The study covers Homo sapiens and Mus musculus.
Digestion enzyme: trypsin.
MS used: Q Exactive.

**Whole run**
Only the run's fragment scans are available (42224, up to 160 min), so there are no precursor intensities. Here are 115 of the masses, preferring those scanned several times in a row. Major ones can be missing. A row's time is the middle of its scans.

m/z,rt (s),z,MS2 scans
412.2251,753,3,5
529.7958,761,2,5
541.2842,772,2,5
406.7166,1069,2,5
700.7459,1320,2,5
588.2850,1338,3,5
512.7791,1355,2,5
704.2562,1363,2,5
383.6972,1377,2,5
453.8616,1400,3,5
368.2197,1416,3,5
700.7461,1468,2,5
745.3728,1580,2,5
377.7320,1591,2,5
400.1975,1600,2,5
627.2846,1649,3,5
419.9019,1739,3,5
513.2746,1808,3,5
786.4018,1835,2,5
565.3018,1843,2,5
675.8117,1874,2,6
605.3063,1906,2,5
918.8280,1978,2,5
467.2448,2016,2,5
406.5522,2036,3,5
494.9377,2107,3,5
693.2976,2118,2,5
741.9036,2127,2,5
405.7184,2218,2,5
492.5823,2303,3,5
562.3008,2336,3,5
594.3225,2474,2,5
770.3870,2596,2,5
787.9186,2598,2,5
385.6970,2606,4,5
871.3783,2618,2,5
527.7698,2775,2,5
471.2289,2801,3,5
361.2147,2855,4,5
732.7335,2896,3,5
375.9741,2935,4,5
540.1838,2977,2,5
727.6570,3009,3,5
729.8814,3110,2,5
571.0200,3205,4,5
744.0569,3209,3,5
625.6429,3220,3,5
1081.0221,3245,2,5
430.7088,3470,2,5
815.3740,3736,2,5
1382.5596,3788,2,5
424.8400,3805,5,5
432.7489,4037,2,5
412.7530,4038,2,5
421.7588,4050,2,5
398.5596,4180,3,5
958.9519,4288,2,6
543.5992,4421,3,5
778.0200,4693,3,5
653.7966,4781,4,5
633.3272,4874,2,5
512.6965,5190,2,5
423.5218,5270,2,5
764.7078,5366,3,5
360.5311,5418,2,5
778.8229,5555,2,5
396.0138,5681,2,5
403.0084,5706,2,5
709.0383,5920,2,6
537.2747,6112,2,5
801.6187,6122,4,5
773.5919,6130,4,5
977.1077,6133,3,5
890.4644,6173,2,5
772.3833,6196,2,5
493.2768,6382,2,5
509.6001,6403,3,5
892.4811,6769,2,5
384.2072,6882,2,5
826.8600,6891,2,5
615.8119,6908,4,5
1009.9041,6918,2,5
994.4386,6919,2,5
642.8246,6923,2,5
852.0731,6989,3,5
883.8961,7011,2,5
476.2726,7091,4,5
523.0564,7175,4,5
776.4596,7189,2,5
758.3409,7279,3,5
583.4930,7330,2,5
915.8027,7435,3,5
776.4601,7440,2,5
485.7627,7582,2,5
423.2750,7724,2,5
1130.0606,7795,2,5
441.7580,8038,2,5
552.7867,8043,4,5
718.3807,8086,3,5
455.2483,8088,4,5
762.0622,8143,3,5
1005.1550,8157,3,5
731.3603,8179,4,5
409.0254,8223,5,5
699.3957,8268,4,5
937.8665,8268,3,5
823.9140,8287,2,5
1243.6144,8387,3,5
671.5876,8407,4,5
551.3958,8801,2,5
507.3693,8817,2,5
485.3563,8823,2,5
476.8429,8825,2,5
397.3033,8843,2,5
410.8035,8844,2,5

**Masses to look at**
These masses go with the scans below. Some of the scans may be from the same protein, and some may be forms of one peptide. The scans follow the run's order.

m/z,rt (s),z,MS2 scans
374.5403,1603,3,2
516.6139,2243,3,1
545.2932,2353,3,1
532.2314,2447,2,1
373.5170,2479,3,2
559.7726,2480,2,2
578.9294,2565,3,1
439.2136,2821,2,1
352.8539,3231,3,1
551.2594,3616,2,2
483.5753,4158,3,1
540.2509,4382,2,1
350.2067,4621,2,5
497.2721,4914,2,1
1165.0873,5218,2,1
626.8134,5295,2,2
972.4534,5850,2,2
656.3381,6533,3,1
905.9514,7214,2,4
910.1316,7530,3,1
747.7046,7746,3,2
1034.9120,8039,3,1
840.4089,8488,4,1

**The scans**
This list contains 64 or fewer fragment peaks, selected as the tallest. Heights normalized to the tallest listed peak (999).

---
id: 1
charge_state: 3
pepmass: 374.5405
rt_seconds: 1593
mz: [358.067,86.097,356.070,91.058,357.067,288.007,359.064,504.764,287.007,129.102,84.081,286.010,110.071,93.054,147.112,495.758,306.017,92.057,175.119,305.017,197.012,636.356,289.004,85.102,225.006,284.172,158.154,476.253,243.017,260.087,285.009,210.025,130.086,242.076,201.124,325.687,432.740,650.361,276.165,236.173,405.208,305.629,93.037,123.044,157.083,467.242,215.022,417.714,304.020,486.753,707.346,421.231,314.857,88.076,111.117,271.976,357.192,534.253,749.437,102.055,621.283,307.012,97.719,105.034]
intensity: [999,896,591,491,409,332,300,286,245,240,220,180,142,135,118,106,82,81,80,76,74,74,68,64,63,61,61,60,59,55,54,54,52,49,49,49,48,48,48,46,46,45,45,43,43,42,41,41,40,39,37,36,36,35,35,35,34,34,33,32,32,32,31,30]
Peak assignments: Imm-K-NH3 (84.081), Imm-L/I (86.097), Imm-H (110.071), y1-H2O (129.102), y1-NH3 (130.086), y1 (147.112), GSD-H2O internal (242.076), GSD internal (260.087), y2 (284.172), y3 (421.231), y7++ (432.740), y8++ (476.253), y9-H2O++ (495.758), y9++ (504.764), y5 (636.356), y6 (749.437)
Top hit: LGSDISKHHK (confidence 0.99)

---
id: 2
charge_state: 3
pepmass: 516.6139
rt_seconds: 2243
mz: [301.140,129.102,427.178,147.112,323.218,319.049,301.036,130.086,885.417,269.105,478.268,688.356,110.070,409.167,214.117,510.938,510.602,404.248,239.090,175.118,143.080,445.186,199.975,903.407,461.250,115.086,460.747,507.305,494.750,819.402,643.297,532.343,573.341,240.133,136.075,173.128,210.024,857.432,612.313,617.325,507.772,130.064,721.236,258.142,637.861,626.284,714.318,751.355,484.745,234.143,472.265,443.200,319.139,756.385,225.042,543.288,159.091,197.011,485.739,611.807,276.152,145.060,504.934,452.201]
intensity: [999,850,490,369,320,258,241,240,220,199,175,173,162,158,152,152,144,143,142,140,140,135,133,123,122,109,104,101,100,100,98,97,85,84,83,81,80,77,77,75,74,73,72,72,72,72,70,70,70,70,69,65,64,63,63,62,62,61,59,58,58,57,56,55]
Peak assignments: y1-H2O (129.102), y1-NH3 (130.086), a2 (145.060), y1 (147.112), y2 (234.143), GLS-H2O internal (240.133), GLS internal (258.142), y6++ (323.218), y4 (404.248), b8-H2O++ (443.200), b8++ (452.201), y13+++ (478.268), parent-H2O+++ (510.602), parent-NH3+++ (510.938), y5 (532.343), y10++ (573.341), y11++ (637.861), b8 (903.407)
Top hit: DGTEKEKDIKGLSK (confidence 0.99)

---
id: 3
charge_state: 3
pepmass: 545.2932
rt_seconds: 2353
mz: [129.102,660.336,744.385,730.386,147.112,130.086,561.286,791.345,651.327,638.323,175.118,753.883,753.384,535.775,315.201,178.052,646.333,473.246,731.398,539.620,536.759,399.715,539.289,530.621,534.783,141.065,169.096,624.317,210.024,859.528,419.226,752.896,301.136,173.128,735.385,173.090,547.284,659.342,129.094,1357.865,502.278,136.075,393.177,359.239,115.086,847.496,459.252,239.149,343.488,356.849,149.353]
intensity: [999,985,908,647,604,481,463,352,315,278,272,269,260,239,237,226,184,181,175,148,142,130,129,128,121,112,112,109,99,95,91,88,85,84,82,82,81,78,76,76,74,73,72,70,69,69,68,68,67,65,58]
Peak assignments: -
Top hit: no peptide assigned

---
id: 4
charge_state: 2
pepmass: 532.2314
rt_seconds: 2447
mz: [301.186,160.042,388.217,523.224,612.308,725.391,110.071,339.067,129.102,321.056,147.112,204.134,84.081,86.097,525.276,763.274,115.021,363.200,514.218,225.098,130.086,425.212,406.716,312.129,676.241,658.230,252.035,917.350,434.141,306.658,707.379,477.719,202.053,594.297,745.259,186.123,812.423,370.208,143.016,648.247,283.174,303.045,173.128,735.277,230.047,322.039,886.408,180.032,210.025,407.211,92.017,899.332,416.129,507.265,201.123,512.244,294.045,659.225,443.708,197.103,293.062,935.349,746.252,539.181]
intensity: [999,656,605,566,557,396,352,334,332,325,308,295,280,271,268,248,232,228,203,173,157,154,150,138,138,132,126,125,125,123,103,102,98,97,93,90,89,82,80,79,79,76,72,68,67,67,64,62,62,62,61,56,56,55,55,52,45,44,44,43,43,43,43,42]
Peak assignments: Imm-K-NH3 (84.081), Imm-L/I (86.097), y1-H2O (129.102), y1-NH3 (130.086), y1 (147.112), y2-H2O (186.123), y2 (204.134), y3-H2O (283.174), y3 (301.186), parent-H2O++ (523.224), a6 (735.277), b6-H2O (745.259), b6-NH3 (746.252), b6 (763.274), b8-H2O (899.332), b8 (917.350)
Top hit: (+42.01)-M(+15.99)NC(+57.02)LEGPGK (confidence 0.90)

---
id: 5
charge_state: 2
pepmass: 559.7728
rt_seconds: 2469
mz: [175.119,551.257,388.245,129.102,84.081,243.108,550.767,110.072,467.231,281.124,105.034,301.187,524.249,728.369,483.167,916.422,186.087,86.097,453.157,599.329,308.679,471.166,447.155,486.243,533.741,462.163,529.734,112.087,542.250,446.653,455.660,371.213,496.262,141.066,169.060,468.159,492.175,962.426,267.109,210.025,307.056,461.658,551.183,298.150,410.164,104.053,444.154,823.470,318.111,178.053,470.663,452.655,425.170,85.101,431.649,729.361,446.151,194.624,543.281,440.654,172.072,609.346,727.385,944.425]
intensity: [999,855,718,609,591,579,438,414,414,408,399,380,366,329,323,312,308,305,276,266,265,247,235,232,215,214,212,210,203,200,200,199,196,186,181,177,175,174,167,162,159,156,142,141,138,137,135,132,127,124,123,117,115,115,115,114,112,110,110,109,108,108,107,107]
Peak assignments: Imm-L/I (86.097), Imm-M (104.053), Imm-R-NH3 (112.087), b2-NH3 (169.060), NG internal (172.072), y1 (175.119), b2 (186.087), b3 (243.108), y5++ (308.679), GME internal (318.111), y3-NH3 (371.213), y3 (388.245), y8++ (467.231), y4-NH3 (486.243), y9++ (524.249), parent-H2O++ (550.767), parent-NH3++ (551.257), y5-NH3 (599.329), y6-H2O (727.385), y6-NH3 (728.369), y8-NH3 (916.422), b9 (944.425)
Top hit: ANGMELDGRR (confidence 0.99)

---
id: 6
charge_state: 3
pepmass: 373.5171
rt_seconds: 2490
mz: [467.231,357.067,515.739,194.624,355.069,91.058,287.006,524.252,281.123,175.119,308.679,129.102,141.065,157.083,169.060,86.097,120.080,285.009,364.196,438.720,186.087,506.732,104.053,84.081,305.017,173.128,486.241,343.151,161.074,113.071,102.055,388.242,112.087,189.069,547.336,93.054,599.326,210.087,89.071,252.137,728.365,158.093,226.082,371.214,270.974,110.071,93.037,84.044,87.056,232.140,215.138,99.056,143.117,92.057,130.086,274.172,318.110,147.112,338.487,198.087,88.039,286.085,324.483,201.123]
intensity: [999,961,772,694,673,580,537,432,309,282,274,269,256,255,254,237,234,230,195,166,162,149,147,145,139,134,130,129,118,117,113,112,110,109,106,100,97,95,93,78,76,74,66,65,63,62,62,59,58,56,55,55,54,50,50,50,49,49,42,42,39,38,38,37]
The same neutral mass as scan 5, in a different charge state and at about the same time. The peaks in common include that scan's b2, y1, y3, y5++, y8++ and y9++.
Peak assignments: Imm-E-H2O (84.044), Imm-L/I (86.097), Imm-N (87.056), Imm-D (88.039), Imm-E (102.055), Imm-M (104.053), Imm-R-NH3 (112.087), a2 (158.093), GM-CO internal (161.074), b2-NH3 (169.060), y1 (175.119), b2 (186.087), GM internal (189.069), y3++ (194.624), b3-NH3 (226.082), y4++ (252.137), y5++ (308.679), GME internal (318.110), y6-H2O++ (364.196), y3-NH3 (371.214), y3 (388.242), y7++ (438.720), y8++ (467.231), y4-NH3 (486.241), y9-NH3++ (515.739), y9++ (524.252), y5-NH3 (599.326), y6-NH3 (728.365)
Top hit: ANGMELDGRR (confidence 0.99)

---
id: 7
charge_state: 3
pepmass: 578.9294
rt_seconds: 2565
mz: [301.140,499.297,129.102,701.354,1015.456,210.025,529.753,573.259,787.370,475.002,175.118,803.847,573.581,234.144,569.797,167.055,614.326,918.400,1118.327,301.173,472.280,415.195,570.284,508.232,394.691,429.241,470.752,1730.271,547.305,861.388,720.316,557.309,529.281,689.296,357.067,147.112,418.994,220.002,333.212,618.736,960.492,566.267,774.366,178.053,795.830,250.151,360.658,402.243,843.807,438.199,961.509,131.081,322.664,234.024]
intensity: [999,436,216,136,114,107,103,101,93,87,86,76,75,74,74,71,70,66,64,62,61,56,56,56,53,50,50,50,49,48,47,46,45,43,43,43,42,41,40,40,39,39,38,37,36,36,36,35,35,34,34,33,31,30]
Peak assignments: y1 (175.118), y4++ (250.151), b6++ (360.658), y3 (402.243), b4 (429.241), y4 (499.297), y9++ (508.232), parent-NH3+++ (573.259), y5 (614.326), b11++ (618.736), y6 (701.354), b6 (720.316), y14++ (803.847), y7 (861.388), y8 (918.400), y9 (1015.456)
Top hit: KGDKMC(+57.02)PGC(+57.02)SDPVQR (confidence 0.99)

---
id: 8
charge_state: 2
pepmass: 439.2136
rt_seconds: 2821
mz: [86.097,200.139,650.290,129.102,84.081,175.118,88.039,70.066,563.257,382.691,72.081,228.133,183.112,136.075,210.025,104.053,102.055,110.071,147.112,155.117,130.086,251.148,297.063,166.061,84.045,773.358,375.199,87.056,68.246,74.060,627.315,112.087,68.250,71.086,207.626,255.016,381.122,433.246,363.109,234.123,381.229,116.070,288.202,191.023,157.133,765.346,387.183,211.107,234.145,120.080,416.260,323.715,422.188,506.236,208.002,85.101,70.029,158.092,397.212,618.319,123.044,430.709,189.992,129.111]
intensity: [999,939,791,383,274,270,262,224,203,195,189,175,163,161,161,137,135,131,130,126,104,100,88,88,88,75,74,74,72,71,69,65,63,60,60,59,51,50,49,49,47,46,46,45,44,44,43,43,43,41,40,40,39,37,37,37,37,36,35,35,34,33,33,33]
Peak assignments: Imm-E-H2O (84.045), Imm-L/I (86.097), a1 (87.056), Imm-E (102.055), Imm-M (104.053), Imm-R-NH3 (112.087), y1-NH3 (158.092), y1 (175.118), a2 (200.139), b2-NH3 (211.107), b2 (228.133), y3 (375.199), y4 (506.236), y5 (563.257), y6 (650.290)
Top hit: NLSGMAER (confidence 0.98)

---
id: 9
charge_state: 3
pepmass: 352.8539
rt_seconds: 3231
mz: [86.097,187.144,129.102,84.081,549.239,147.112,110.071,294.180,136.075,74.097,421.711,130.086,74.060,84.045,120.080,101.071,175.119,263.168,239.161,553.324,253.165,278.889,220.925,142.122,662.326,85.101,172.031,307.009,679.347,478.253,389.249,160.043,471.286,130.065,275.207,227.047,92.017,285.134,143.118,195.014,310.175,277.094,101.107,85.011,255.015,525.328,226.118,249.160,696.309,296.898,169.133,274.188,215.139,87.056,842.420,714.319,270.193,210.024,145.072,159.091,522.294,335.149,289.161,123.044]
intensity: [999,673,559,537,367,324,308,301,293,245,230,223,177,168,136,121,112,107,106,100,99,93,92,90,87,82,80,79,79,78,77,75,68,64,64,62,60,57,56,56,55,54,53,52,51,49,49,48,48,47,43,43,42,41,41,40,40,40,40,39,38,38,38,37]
Peak assignments: y1++ (74.060), Imm-K-NH3 (84.081), Imm-L/I (86.097), Imm-N (87.056), Imm-K (101.107), Imm-F (120.080), y1-H2O (129.102), y1-NH3 (130.086), Imm-Y (136.075), y1 (147.112), a2 (187.144), b2 (215.139), y2 (294.180), y6++ (421.711), y7++ (478.253), YNRD internal (549.239), y5-NH3 (662.326), y5 (679.347), y6 (842.420)
Top hit: TIYNRDFK (confidence 0.98)

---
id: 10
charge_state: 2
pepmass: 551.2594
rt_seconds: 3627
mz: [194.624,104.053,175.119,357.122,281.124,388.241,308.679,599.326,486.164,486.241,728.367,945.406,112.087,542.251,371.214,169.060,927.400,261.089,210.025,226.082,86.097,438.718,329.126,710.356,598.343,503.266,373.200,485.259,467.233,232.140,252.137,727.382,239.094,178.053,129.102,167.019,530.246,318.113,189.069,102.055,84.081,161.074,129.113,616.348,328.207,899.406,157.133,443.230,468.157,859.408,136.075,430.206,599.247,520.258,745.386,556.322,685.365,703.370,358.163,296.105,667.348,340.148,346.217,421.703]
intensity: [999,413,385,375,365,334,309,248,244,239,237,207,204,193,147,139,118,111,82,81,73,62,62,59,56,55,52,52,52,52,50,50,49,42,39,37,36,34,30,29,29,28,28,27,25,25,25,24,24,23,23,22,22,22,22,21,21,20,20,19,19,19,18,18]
Compared with scan 6, this peptide measures about 17.03 Da lighter. Shared peaks include that scan's y1, y3, y5++, y7++ and y8++. Shifted by that mass: scan 6's b2 to 169.060.
Peak assignments: Imm-L/I (86.097), Imm-E (102.055), Imm-M (104.053), Imm-R-NH3 (112.087), Imm-R (129.113), GM-CO internal (161.074), b2 (169.060), y1 (175.119), GM internal (189.069), b3 (226.082), ME internal (261.089), y5++ (308.679), GME internal (318.113), a4 (329.126), b4 (357.122), y3-NH3 (371.214), y6++ (373.200), y3 (388.241), y7-NH3++ (430.206), y7++ (438.718), y8++ (467.233), b5-H2O (468.157), y4-H2O (485.259), b5 (486.164), y4-NH3 (486.241), y4 (503.266), parent-H2O++ (542.251), y5-H2O (598.343), b6 (599.247), y5-NH3 (599.326), y5 (616.348), y6-H2O (727.382), y6-NH3 (728.367), y6 (745.386), y7-NH3 (859.408), a9 (899.406), b9 (927.400)
Top hit: AN(-17.03)GMELDGRR (confidence 0.75)

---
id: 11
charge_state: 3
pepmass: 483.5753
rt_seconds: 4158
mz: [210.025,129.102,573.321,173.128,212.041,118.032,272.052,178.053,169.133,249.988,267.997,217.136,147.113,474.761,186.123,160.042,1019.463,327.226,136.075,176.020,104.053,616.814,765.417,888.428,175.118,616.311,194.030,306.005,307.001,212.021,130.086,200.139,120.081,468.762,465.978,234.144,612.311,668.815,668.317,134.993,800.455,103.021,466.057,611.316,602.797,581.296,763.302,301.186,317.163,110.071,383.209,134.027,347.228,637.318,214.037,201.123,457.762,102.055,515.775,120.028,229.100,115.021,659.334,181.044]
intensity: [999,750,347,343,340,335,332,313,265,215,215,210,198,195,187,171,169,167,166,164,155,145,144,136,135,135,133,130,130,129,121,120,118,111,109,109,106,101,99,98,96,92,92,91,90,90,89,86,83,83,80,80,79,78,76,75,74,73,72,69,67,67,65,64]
Peak assignments: Imm-E (102.055), Imm-M (104.053), y1-H2O (129.102), y1-NH3 (130.086), y1 (147.113), a2 (217.136), y2 (234.144), y3 (347.228), y5 (573.321), y11++ (602.797), y12++ (668.317), y12++ isotope (668.815), y8 (888.428), y9 (1019.463)
Top hit: IMGKMEADPELSK (confidence 0.99)

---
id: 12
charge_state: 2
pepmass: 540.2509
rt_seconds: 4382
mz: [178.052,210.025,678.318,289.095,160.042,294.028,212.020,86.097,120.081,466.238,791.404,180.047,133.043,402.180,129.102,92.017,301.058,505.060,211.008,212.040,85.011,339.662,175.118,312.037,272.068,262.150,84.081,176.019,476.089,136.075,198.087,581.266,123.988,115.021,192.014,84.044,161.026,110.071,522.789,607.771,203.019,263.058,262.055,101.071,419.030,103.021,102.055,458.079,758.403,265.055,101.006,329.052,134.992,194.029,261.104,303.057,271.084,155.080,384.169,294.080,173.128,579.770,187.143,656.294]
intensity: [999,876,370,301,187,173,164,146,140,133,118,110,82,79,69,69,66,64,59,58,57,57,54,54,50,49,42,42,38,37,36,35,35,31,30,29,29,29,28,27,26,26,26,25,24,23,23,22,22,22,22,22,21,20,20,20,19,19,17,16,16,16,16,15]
Peak assignments: Imm-Q-NH3 (84.044), Imm-L/I (86.097), Imm-Q (101.071), Imm-F (120.081), a1 (133.043), y1 (175.118), a2 (261.104), b2-H2O (271.084), b2-NH3 (272.068), b2 (289.095), y6++ (339.662), b3-H2O (384.169), b3 (402.180), y4 (466.238), y5 (581.266), y6 (678.318), y7 (791.404)
Top hit: C(+57.02)QLPDGSFR (confidence 0.85)

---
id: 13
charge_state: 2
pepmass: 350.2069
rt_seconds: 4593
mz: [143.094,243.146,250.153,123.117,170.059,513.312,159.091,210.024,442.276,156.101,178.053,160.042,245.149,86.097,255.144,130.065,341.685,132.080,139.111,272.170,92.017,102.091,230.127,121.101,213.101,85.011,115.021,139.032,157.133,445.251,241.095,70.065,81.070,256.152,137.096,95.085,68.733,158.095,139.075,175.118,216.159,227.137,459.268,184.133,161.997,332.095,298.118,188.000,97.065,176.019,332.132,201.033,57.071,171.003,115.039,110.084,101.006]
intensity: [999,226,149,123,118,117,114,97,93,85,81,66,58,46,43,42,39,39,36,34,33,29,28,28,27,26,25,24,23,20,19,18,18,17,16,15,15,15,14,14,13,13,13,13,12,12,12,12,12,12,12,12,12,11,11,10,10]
Peak assignments: -
Top hit: unknown

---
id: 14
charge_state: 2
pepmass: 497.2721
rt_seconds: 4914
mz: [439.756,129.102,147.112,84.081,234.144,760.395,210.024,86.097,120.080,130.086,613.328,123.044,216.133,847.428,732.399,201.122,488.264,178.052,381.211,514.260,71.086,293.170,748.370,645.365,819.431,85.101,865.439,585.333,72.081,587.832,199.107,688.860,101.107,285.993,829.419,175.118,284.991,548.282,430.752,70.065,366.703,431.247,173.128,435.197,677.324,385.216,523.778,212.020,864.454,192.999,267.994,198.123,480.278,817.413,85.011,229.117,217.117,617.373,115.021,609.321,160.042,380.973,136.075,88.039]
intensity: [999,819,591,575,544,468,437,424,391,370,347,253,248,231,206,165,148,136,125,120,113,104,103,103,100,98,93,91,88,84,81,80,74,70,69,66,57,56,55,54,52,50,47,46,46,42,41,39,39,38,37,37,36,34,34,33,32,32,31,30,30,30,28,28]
Peak assignments: Imm-V (72.081), Imm-K-NH3 (84.081), Imm-L/I (86.097), a1 (88.039), Imm-K (101.107), Imm-F (120.080), y1-H2O (129.102), y1-NH3 (130.086), y1 (147.112), a2 (201.122), y2-H2O (216.133), y2-NH3 (217.117), b2 (229.117), y2 (234.144), y3 (381.211), b3 (385.216), y7-H2O++ (430.752), y7-NH3++ (431.247), y7++ (439.756), y4 (480.278), parent-H2O++ (488.264), b4 (514.260), a5 (585.333), y5 (609.321), b5 (613.328), a6 (732.399), b6 (760.395), a7 (819.431), b7-H2O (829.419), b7 (847.428)
Top hit: DLREVFSK (confidence 0.99)

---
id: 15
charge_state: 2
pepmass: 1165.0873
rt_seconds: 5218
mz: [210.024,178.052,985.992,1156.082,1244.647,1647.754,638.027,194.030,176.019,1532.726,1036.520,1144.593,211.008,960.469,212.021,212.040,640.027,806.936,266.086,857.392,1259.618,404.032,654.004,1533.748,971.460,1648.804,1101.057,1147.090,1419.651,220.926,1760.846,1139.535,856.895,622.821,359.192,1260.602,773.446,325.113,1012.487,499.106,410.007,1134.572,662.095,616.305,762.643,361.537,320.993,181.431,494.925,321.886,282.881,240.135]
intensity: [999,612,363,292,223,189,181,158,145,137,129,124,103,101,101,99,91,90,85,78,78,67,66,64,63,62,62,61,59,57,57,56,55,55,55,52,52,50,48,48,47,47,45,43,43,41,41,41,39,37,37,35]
Peak assignments: b2-H2O (240.135), b3 (359.192), y7 (773.446), y18++ (985.992), y19++ (1036.520), y11 (1144.593), parent-H2O++ (1156.082), y12 (1259.618), y13 (1419.651), y14 (1532.726), y15 (1647.754), y16 (1760.846)
Top hit: EKTPLIDLC(+57.02)DGQADQAAKVEK (confidence 0.90)

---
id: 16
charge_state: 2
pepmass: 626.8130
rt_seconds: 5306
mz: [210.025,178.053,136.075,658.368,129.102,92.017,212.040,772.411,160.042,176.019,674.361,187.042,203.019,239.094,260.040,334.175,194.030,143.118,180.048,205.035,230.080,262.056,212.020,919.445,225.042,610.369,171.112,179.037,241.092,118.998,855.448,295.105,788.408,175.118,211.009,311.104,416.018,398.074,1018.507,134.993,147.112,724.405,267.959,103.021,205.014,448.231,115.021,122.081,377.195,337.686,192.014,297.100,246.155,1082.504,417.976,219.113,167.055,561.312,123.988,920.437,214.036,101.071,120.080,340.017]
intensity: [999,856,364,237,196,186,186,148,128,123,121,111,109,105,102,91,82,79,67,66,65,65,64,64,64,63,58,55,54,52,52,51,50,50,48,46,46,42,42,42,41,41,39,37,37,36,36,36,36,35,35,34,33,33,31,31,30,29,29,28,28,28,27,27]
Peak assignments: Imm-Y (136.075), a2 (143.118), b2 (171.112), y1 (175.118), y2 (246.155), b3 (334.175), y3 (377.195), y4 (448.231), y5 (561.312), y6 (658.368), y7 (772.411), y8-CH4SO (855.448), y8 (919.445), y9-CH4SO (1018.507), y9 (1082.504)
Top hit: VAYM(+15.99)NPIAMAR (confidence 0.99)

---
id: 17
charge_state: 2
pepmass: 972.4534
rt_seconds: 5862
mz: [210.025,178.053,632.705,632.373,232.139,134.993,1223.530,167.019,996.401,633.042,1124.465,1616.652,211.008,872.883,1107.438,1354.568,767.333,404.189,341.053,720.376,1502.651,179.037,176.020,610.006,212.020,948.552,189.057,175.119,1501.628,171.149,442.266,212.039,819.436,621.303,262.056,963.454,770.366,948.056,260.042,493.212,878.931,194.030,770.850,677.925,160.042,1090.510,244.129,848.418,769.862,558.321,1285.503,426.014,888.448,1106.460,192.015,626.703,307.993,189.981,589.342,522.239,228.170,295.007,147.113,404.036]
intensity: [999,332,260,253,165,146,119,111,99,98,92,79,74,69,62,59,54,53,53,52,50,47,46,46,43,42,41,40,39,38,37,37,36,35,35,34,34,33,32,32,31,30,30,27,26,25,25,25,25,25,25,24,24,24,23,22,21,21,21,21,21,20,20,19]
Peak assignments: -
Top hit: unassigned

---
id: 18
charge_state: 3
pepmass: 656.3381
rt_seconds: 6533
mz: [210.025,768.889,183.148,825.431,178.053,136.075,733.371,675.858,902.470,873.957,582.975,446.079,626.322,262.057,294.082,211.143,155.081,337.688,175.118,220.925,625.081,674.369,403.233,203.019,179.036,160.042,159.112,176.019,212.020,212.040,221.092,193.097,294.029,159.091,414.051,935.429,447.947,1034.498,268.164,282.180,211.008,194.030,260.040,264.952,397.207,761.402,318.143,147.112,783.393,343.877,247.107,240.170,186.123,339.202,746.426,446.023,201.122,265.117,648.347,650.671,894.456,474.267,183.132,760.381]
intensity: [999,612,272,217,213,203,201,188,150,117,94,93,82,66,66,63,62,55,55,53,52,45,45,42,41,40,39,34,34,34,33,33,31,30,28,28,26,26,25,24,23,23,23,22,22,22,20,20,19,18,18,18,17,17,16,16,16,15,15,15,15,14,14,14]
Peak assignments: Imm-Y (136.075), GP internal (155.081), y1 (175.118), PI-CO internal (183.148), a2 (193.097), SI internal (201.122), PI internal (211.143), b2 (221.092), GPI internal (268.164), PIA internal (282.180), b3 (318.143), y5++ (337.688), GPIA internal (339.202), PIAD internal (397.207), y15+++ (582.975), y10++ (626.322), y5 (674.369), y11++ (675.858), y12++ (733.371), y13-NH3++ (760.381), y13++ (768.889), y14++ (825.431), y15++ (873.957), y16++ (902.470), y7-NH3 (935.429), y8-NH3 (1034.498)
Top hit: YGPIADVSIVYDQQSRR (confidence 0.99)

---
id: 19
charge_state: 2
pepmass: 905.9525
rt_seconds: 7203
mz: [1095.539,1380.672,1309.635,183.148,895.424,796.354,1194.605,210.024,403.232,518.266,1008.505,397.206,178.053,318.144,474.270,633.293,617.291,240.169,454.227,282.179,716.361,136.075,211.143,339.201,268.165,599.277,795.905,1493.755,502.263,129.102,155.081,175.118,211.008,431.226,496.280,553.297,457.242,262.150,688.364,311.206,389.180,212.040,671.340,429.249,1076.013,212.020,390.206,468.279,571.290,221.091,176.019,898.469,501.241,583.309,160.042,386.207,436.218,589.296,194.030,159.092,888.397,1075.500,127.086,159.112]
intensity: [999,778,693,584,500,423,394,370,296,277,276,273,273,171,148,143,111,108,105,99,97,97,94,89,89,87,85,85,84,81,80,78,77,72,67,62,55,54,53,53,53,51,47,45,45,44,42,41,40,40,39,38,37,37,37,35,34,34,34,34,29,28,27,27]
Compared with scan 18, the neutral mass is about 156.10 Da lighter. Recurring here: scan 18's b2, b3 and y1. Shifted by that mass, divided by the ion's charge: that scan's y5 to 518.266 (y4 here), y15++ to 795.905 (y14++ here).
Peak assignments: GP-CO internal (127.086), Imm-Y (136.075), GP internal (155.081), y1 (175.118), PI-CO internal (183.148), PI internal (211.143), b2 (221.091), y2 (262.150), GPI internal (268.165), PIA internal (282.179), b3 (318.144), GPIA internal (339.201), y3 (390.206), PIAD internal (397.206), a4 (403.232), b4 (431.226), a5 (474.270), y4-NH3 (501.241), b5 (502.263), y4 (518.266), PIADVS internal (583.309), y10-NH3++ (589.296), b6-H2O (599.277), b6 (617.291), y5 (633.293), a7 (688.364), b7 (716.361), y14++ (795.905), y6 (796.354), y7 (895.424), b9-H2O (898.469), y8 (1008.505), y9 (1095.539), y10 (1194.605), y11 (1309.635), y12 (1380.672), y13 (1493.755)
Top hit: YGPIADVSIVYDQQSR (confidence 0.99)

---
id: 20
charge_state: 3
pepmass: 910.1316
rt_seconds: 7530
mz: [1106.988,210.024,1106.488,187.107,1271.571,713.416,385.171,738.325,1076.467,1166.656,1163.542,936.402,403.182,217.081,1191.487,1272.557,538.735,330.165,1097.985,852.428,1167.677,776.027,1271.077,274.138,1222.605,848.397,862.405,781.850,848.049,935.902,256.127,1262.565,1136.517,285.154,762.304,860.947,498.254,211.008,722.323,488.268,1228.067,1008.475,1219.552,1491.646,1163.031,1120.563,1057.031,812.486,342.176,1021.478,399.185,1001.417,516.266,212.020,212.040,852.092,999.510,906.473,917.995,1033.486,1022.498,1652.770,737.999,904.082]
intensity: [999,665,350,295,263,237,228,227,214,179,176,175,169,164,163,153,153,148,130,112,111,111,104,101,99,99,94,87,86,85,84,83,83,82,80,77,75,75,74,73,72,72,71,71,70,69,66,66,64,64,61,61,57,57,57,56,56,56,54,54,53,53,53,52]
Peak assignments: b3 (285.154), b4 (342.176), y6 (713.416), b13++ (781.850), y7 (812.486), y15-NH3++ (852.428), y15++ (860.947), b9 (1008.475), y19++ (1120.563), y11 (1166.656), y21++ (1222.605)
Top hit: GVQGFQDYIEKHC(+57.02)PSAVVPVELQK (confidence 0.90)

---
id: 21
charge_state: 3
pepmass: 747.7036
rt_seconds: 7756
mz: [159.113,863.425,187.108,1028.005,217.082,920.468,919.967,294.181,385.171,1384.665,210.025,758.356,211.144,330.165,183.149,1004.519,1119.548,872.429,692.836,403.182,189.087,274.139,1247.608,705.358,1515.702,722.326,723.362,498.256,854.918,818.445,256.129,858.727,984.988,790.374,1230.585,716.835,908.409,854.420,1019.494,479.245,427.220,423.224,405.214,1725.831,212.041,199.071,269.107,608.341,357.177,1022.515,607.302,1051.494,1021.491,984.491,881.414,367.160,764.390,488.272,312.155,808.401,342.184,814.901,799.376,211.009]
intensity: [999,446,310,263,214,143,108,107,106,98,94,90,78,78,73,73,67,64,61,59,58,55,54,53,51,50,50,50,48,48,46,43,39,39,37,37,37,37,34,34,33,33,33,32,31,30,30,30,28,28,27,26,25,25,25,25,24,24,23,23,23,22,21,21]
Peak assignments: a2 (159.113), b2 (187.108), ST internal (189.087), ES-H2O internal (199.071), ES internal (217.082), SLE-H2O internal (312.155), SLE internal (330.165), b5-H2O (498.256), y13++ (692.836), b7 (758.356), y15-H2O++ (790.374), y15++ (799.376), y16-H2O++ (854.420), y16-NH3++ (854.918), y16++ (863.425), y19-NH3++ (1019.494), y19++ (1028.005), y11 (1230.585), y13 (1384.665), y16 (1725.831)
Top hit: VSLESQNVGPSTDRDHSGISR (confidence 0.40)

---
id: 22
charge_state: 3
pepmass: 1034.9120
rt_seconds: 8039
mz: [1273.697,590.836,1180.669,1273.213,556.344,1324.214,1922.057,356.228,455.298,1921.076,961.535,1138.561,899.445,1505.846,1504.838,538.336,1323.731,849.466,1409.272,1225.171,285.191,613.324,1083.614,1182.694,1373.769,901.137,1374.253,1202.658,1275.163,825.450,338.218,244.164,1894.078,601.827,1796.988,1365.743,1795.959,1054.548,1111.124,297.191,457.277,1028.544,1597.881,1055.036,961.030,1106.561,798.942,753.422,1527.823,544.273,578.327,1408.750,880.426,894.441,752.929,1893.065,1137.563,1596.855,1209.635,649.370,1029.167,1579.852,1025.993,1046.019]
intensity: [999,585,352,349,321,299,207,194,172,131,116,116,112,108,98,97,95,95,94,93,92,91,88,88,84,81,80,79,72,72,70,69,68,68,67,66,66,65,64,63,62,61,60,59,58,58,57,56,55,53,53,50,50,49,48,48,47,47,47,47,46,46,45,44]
Peak assignments: -
Top hit: no confident match

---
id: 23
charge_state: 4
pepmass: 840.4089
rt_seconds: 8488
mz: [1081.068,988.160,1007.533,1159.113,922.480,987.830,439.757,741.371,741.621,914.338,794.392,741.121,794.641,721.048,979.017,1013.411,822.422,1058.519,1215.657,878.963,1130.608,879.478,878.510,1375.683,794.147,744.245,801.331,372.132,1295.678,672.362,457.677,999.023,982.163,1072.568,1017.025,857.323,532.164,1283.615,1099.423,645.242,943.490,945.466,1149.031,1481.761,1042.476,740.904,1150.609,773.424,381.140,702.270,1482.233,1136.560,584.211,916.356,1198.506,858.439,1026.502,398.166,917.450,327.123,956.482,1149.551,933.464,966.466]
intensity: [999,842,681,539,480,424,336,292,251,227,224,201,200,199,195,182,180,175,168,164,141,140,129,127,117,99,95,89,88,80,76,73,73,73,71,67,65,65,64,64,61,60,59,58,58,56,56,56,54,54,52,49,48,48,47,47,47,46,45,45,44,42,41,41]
Peak assignments: PNC(+57.02) internal (372.132), b4-NH3 (381.140), b4 (398.166), y7++ (439.757), PNC(+57.02)C(+57.02) internal (532.164), PDPNC(+57.02) internal (584.211), PNC(+57.02)C(+57.02)LG internal (702.270), y18+++ (721.048), PDPNC(+57.02)C(+57.02) internal (744.245), y13++ (822.422), y7 (878.510), y14++ (878.963), b24+++ (917.450), y15++ (922.480), y16++ (979.017), y25+++ (987.830), y25+++ isotope (988.160), y17-NH3++ (999.023), y17++ (1007.533), y27+++ (1058.519), y18-NH3++ (1072.568), y18++ (1081.068), b10 (1099.423), y19++ (1130.608), y20-NH3++ (1150.609), y20++ (1159.113), b11 (1198.506), y21++ (1215.657), y22++ (1295.678), y23++ (1375.683)
Top hit: ANPDPNC(+57.02)C(+57.02)LGVFGLSLYTTERDLREVFSK (confidence 0.99)

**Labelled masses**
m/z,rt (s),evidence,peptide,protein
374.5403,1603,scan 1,LGSDISKHHK,MOV10
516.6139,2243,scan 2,DGTEKEKDIKGLSK,FAM133B
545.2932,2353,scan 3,unlabelled,-
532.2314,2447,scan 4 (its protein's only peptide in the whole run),(+42.01)-M(+15.99)NC(+57.02)LEGPGK,PATL2 (rests on one peptide)
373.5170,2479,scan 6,ANGMELDGRR,TRA2B (or a close relative)
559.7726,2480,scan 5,ANGMELDGRR,TRA2B (or a close relative)
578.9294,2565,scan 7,KGDKMC(+57.02)PGC(+57.02)SDPVQR,CBLL1
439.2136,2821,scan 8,NLSGMAER,MKRN2
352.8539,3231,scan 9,TIYNRDFK,MOV10
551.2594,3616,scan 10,AN(-17.03)GMELDGRR (uncertain),"TRA2B (or a close relative), if the peptide is right"
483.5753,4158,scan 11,IMGKMEADPELSK,SNRNP200
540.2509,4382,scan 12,C(+57.02)QLPDGSFR,SNRNP200
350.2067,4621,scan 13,unlabelled,-
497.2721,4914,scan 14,DLREVFSK,TRA2B
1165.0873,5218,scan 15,EKTPLIDLC(+57.02)DGQADQAAKVEK,FAM120A
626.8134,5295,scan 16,VAYM(+15.99)NPIAMAR,FAM133B (or a close relative)
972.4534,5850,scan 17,unlabelled,-
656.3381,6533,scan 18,YGPIADVSIVYDQQSRR,TRA2B
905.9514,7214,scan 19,YGPIADVSIVYDQQSR,TRA2B
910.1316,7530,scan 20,GVQGFQDYIEKHC(+57.02)PSAVVPVELQK,FAM120A
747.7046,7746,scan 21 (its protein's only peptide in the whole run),VSLESQNVGPSTDRDHSGISR (only a guess),"Rin3, if the peptide is right (rests on one peptide)"
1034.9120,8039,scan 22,unlabelled,-
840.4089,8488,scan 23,ANPDPNC(+57.02)C(+57.02)LGVFGLSLYTTERDLREVFSK,TRA2B

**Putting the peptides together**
- Scans 1 and 9: 2 peptides of Helicase MOV-10 (MOV10, Q9HCE1). These scans cover residues 37-44 and 95-104 of its 1003 residues.
- Scans 2 and 16: 2 peptides of Protein FAM133B (FAM133B, Q5BKY9). These scans cover residues 8-18 and 166-179 of its 247 residues. 1 of the peptides could also come from a close relative.
- Scans 5, 6, 14, 18, 19 and 23: 5 peptides of Transformer-2 protein homolog beta (TRA2B, P62995). These scans cover residues 112-157 and 179-188 of its 288 residues. 1 of the peptides could also come from a close relative. Scan 10 may belong here too.
- Scans 11 and 12: 2 peptides of U5 small nuclear ribonucleoprotein 200 kDa helicase (SNRNP200, O75643). These scans cover residues 346-358 and 428-436 of its 2136 residues.
- Scans 15 and 20: 2 peptides of Constitutive coactivator of PPAR-gamma-like protein 1 (FAM120A, Q9NZB2). These scans cover residues 2-25 and 817-837 of its 1118 residues.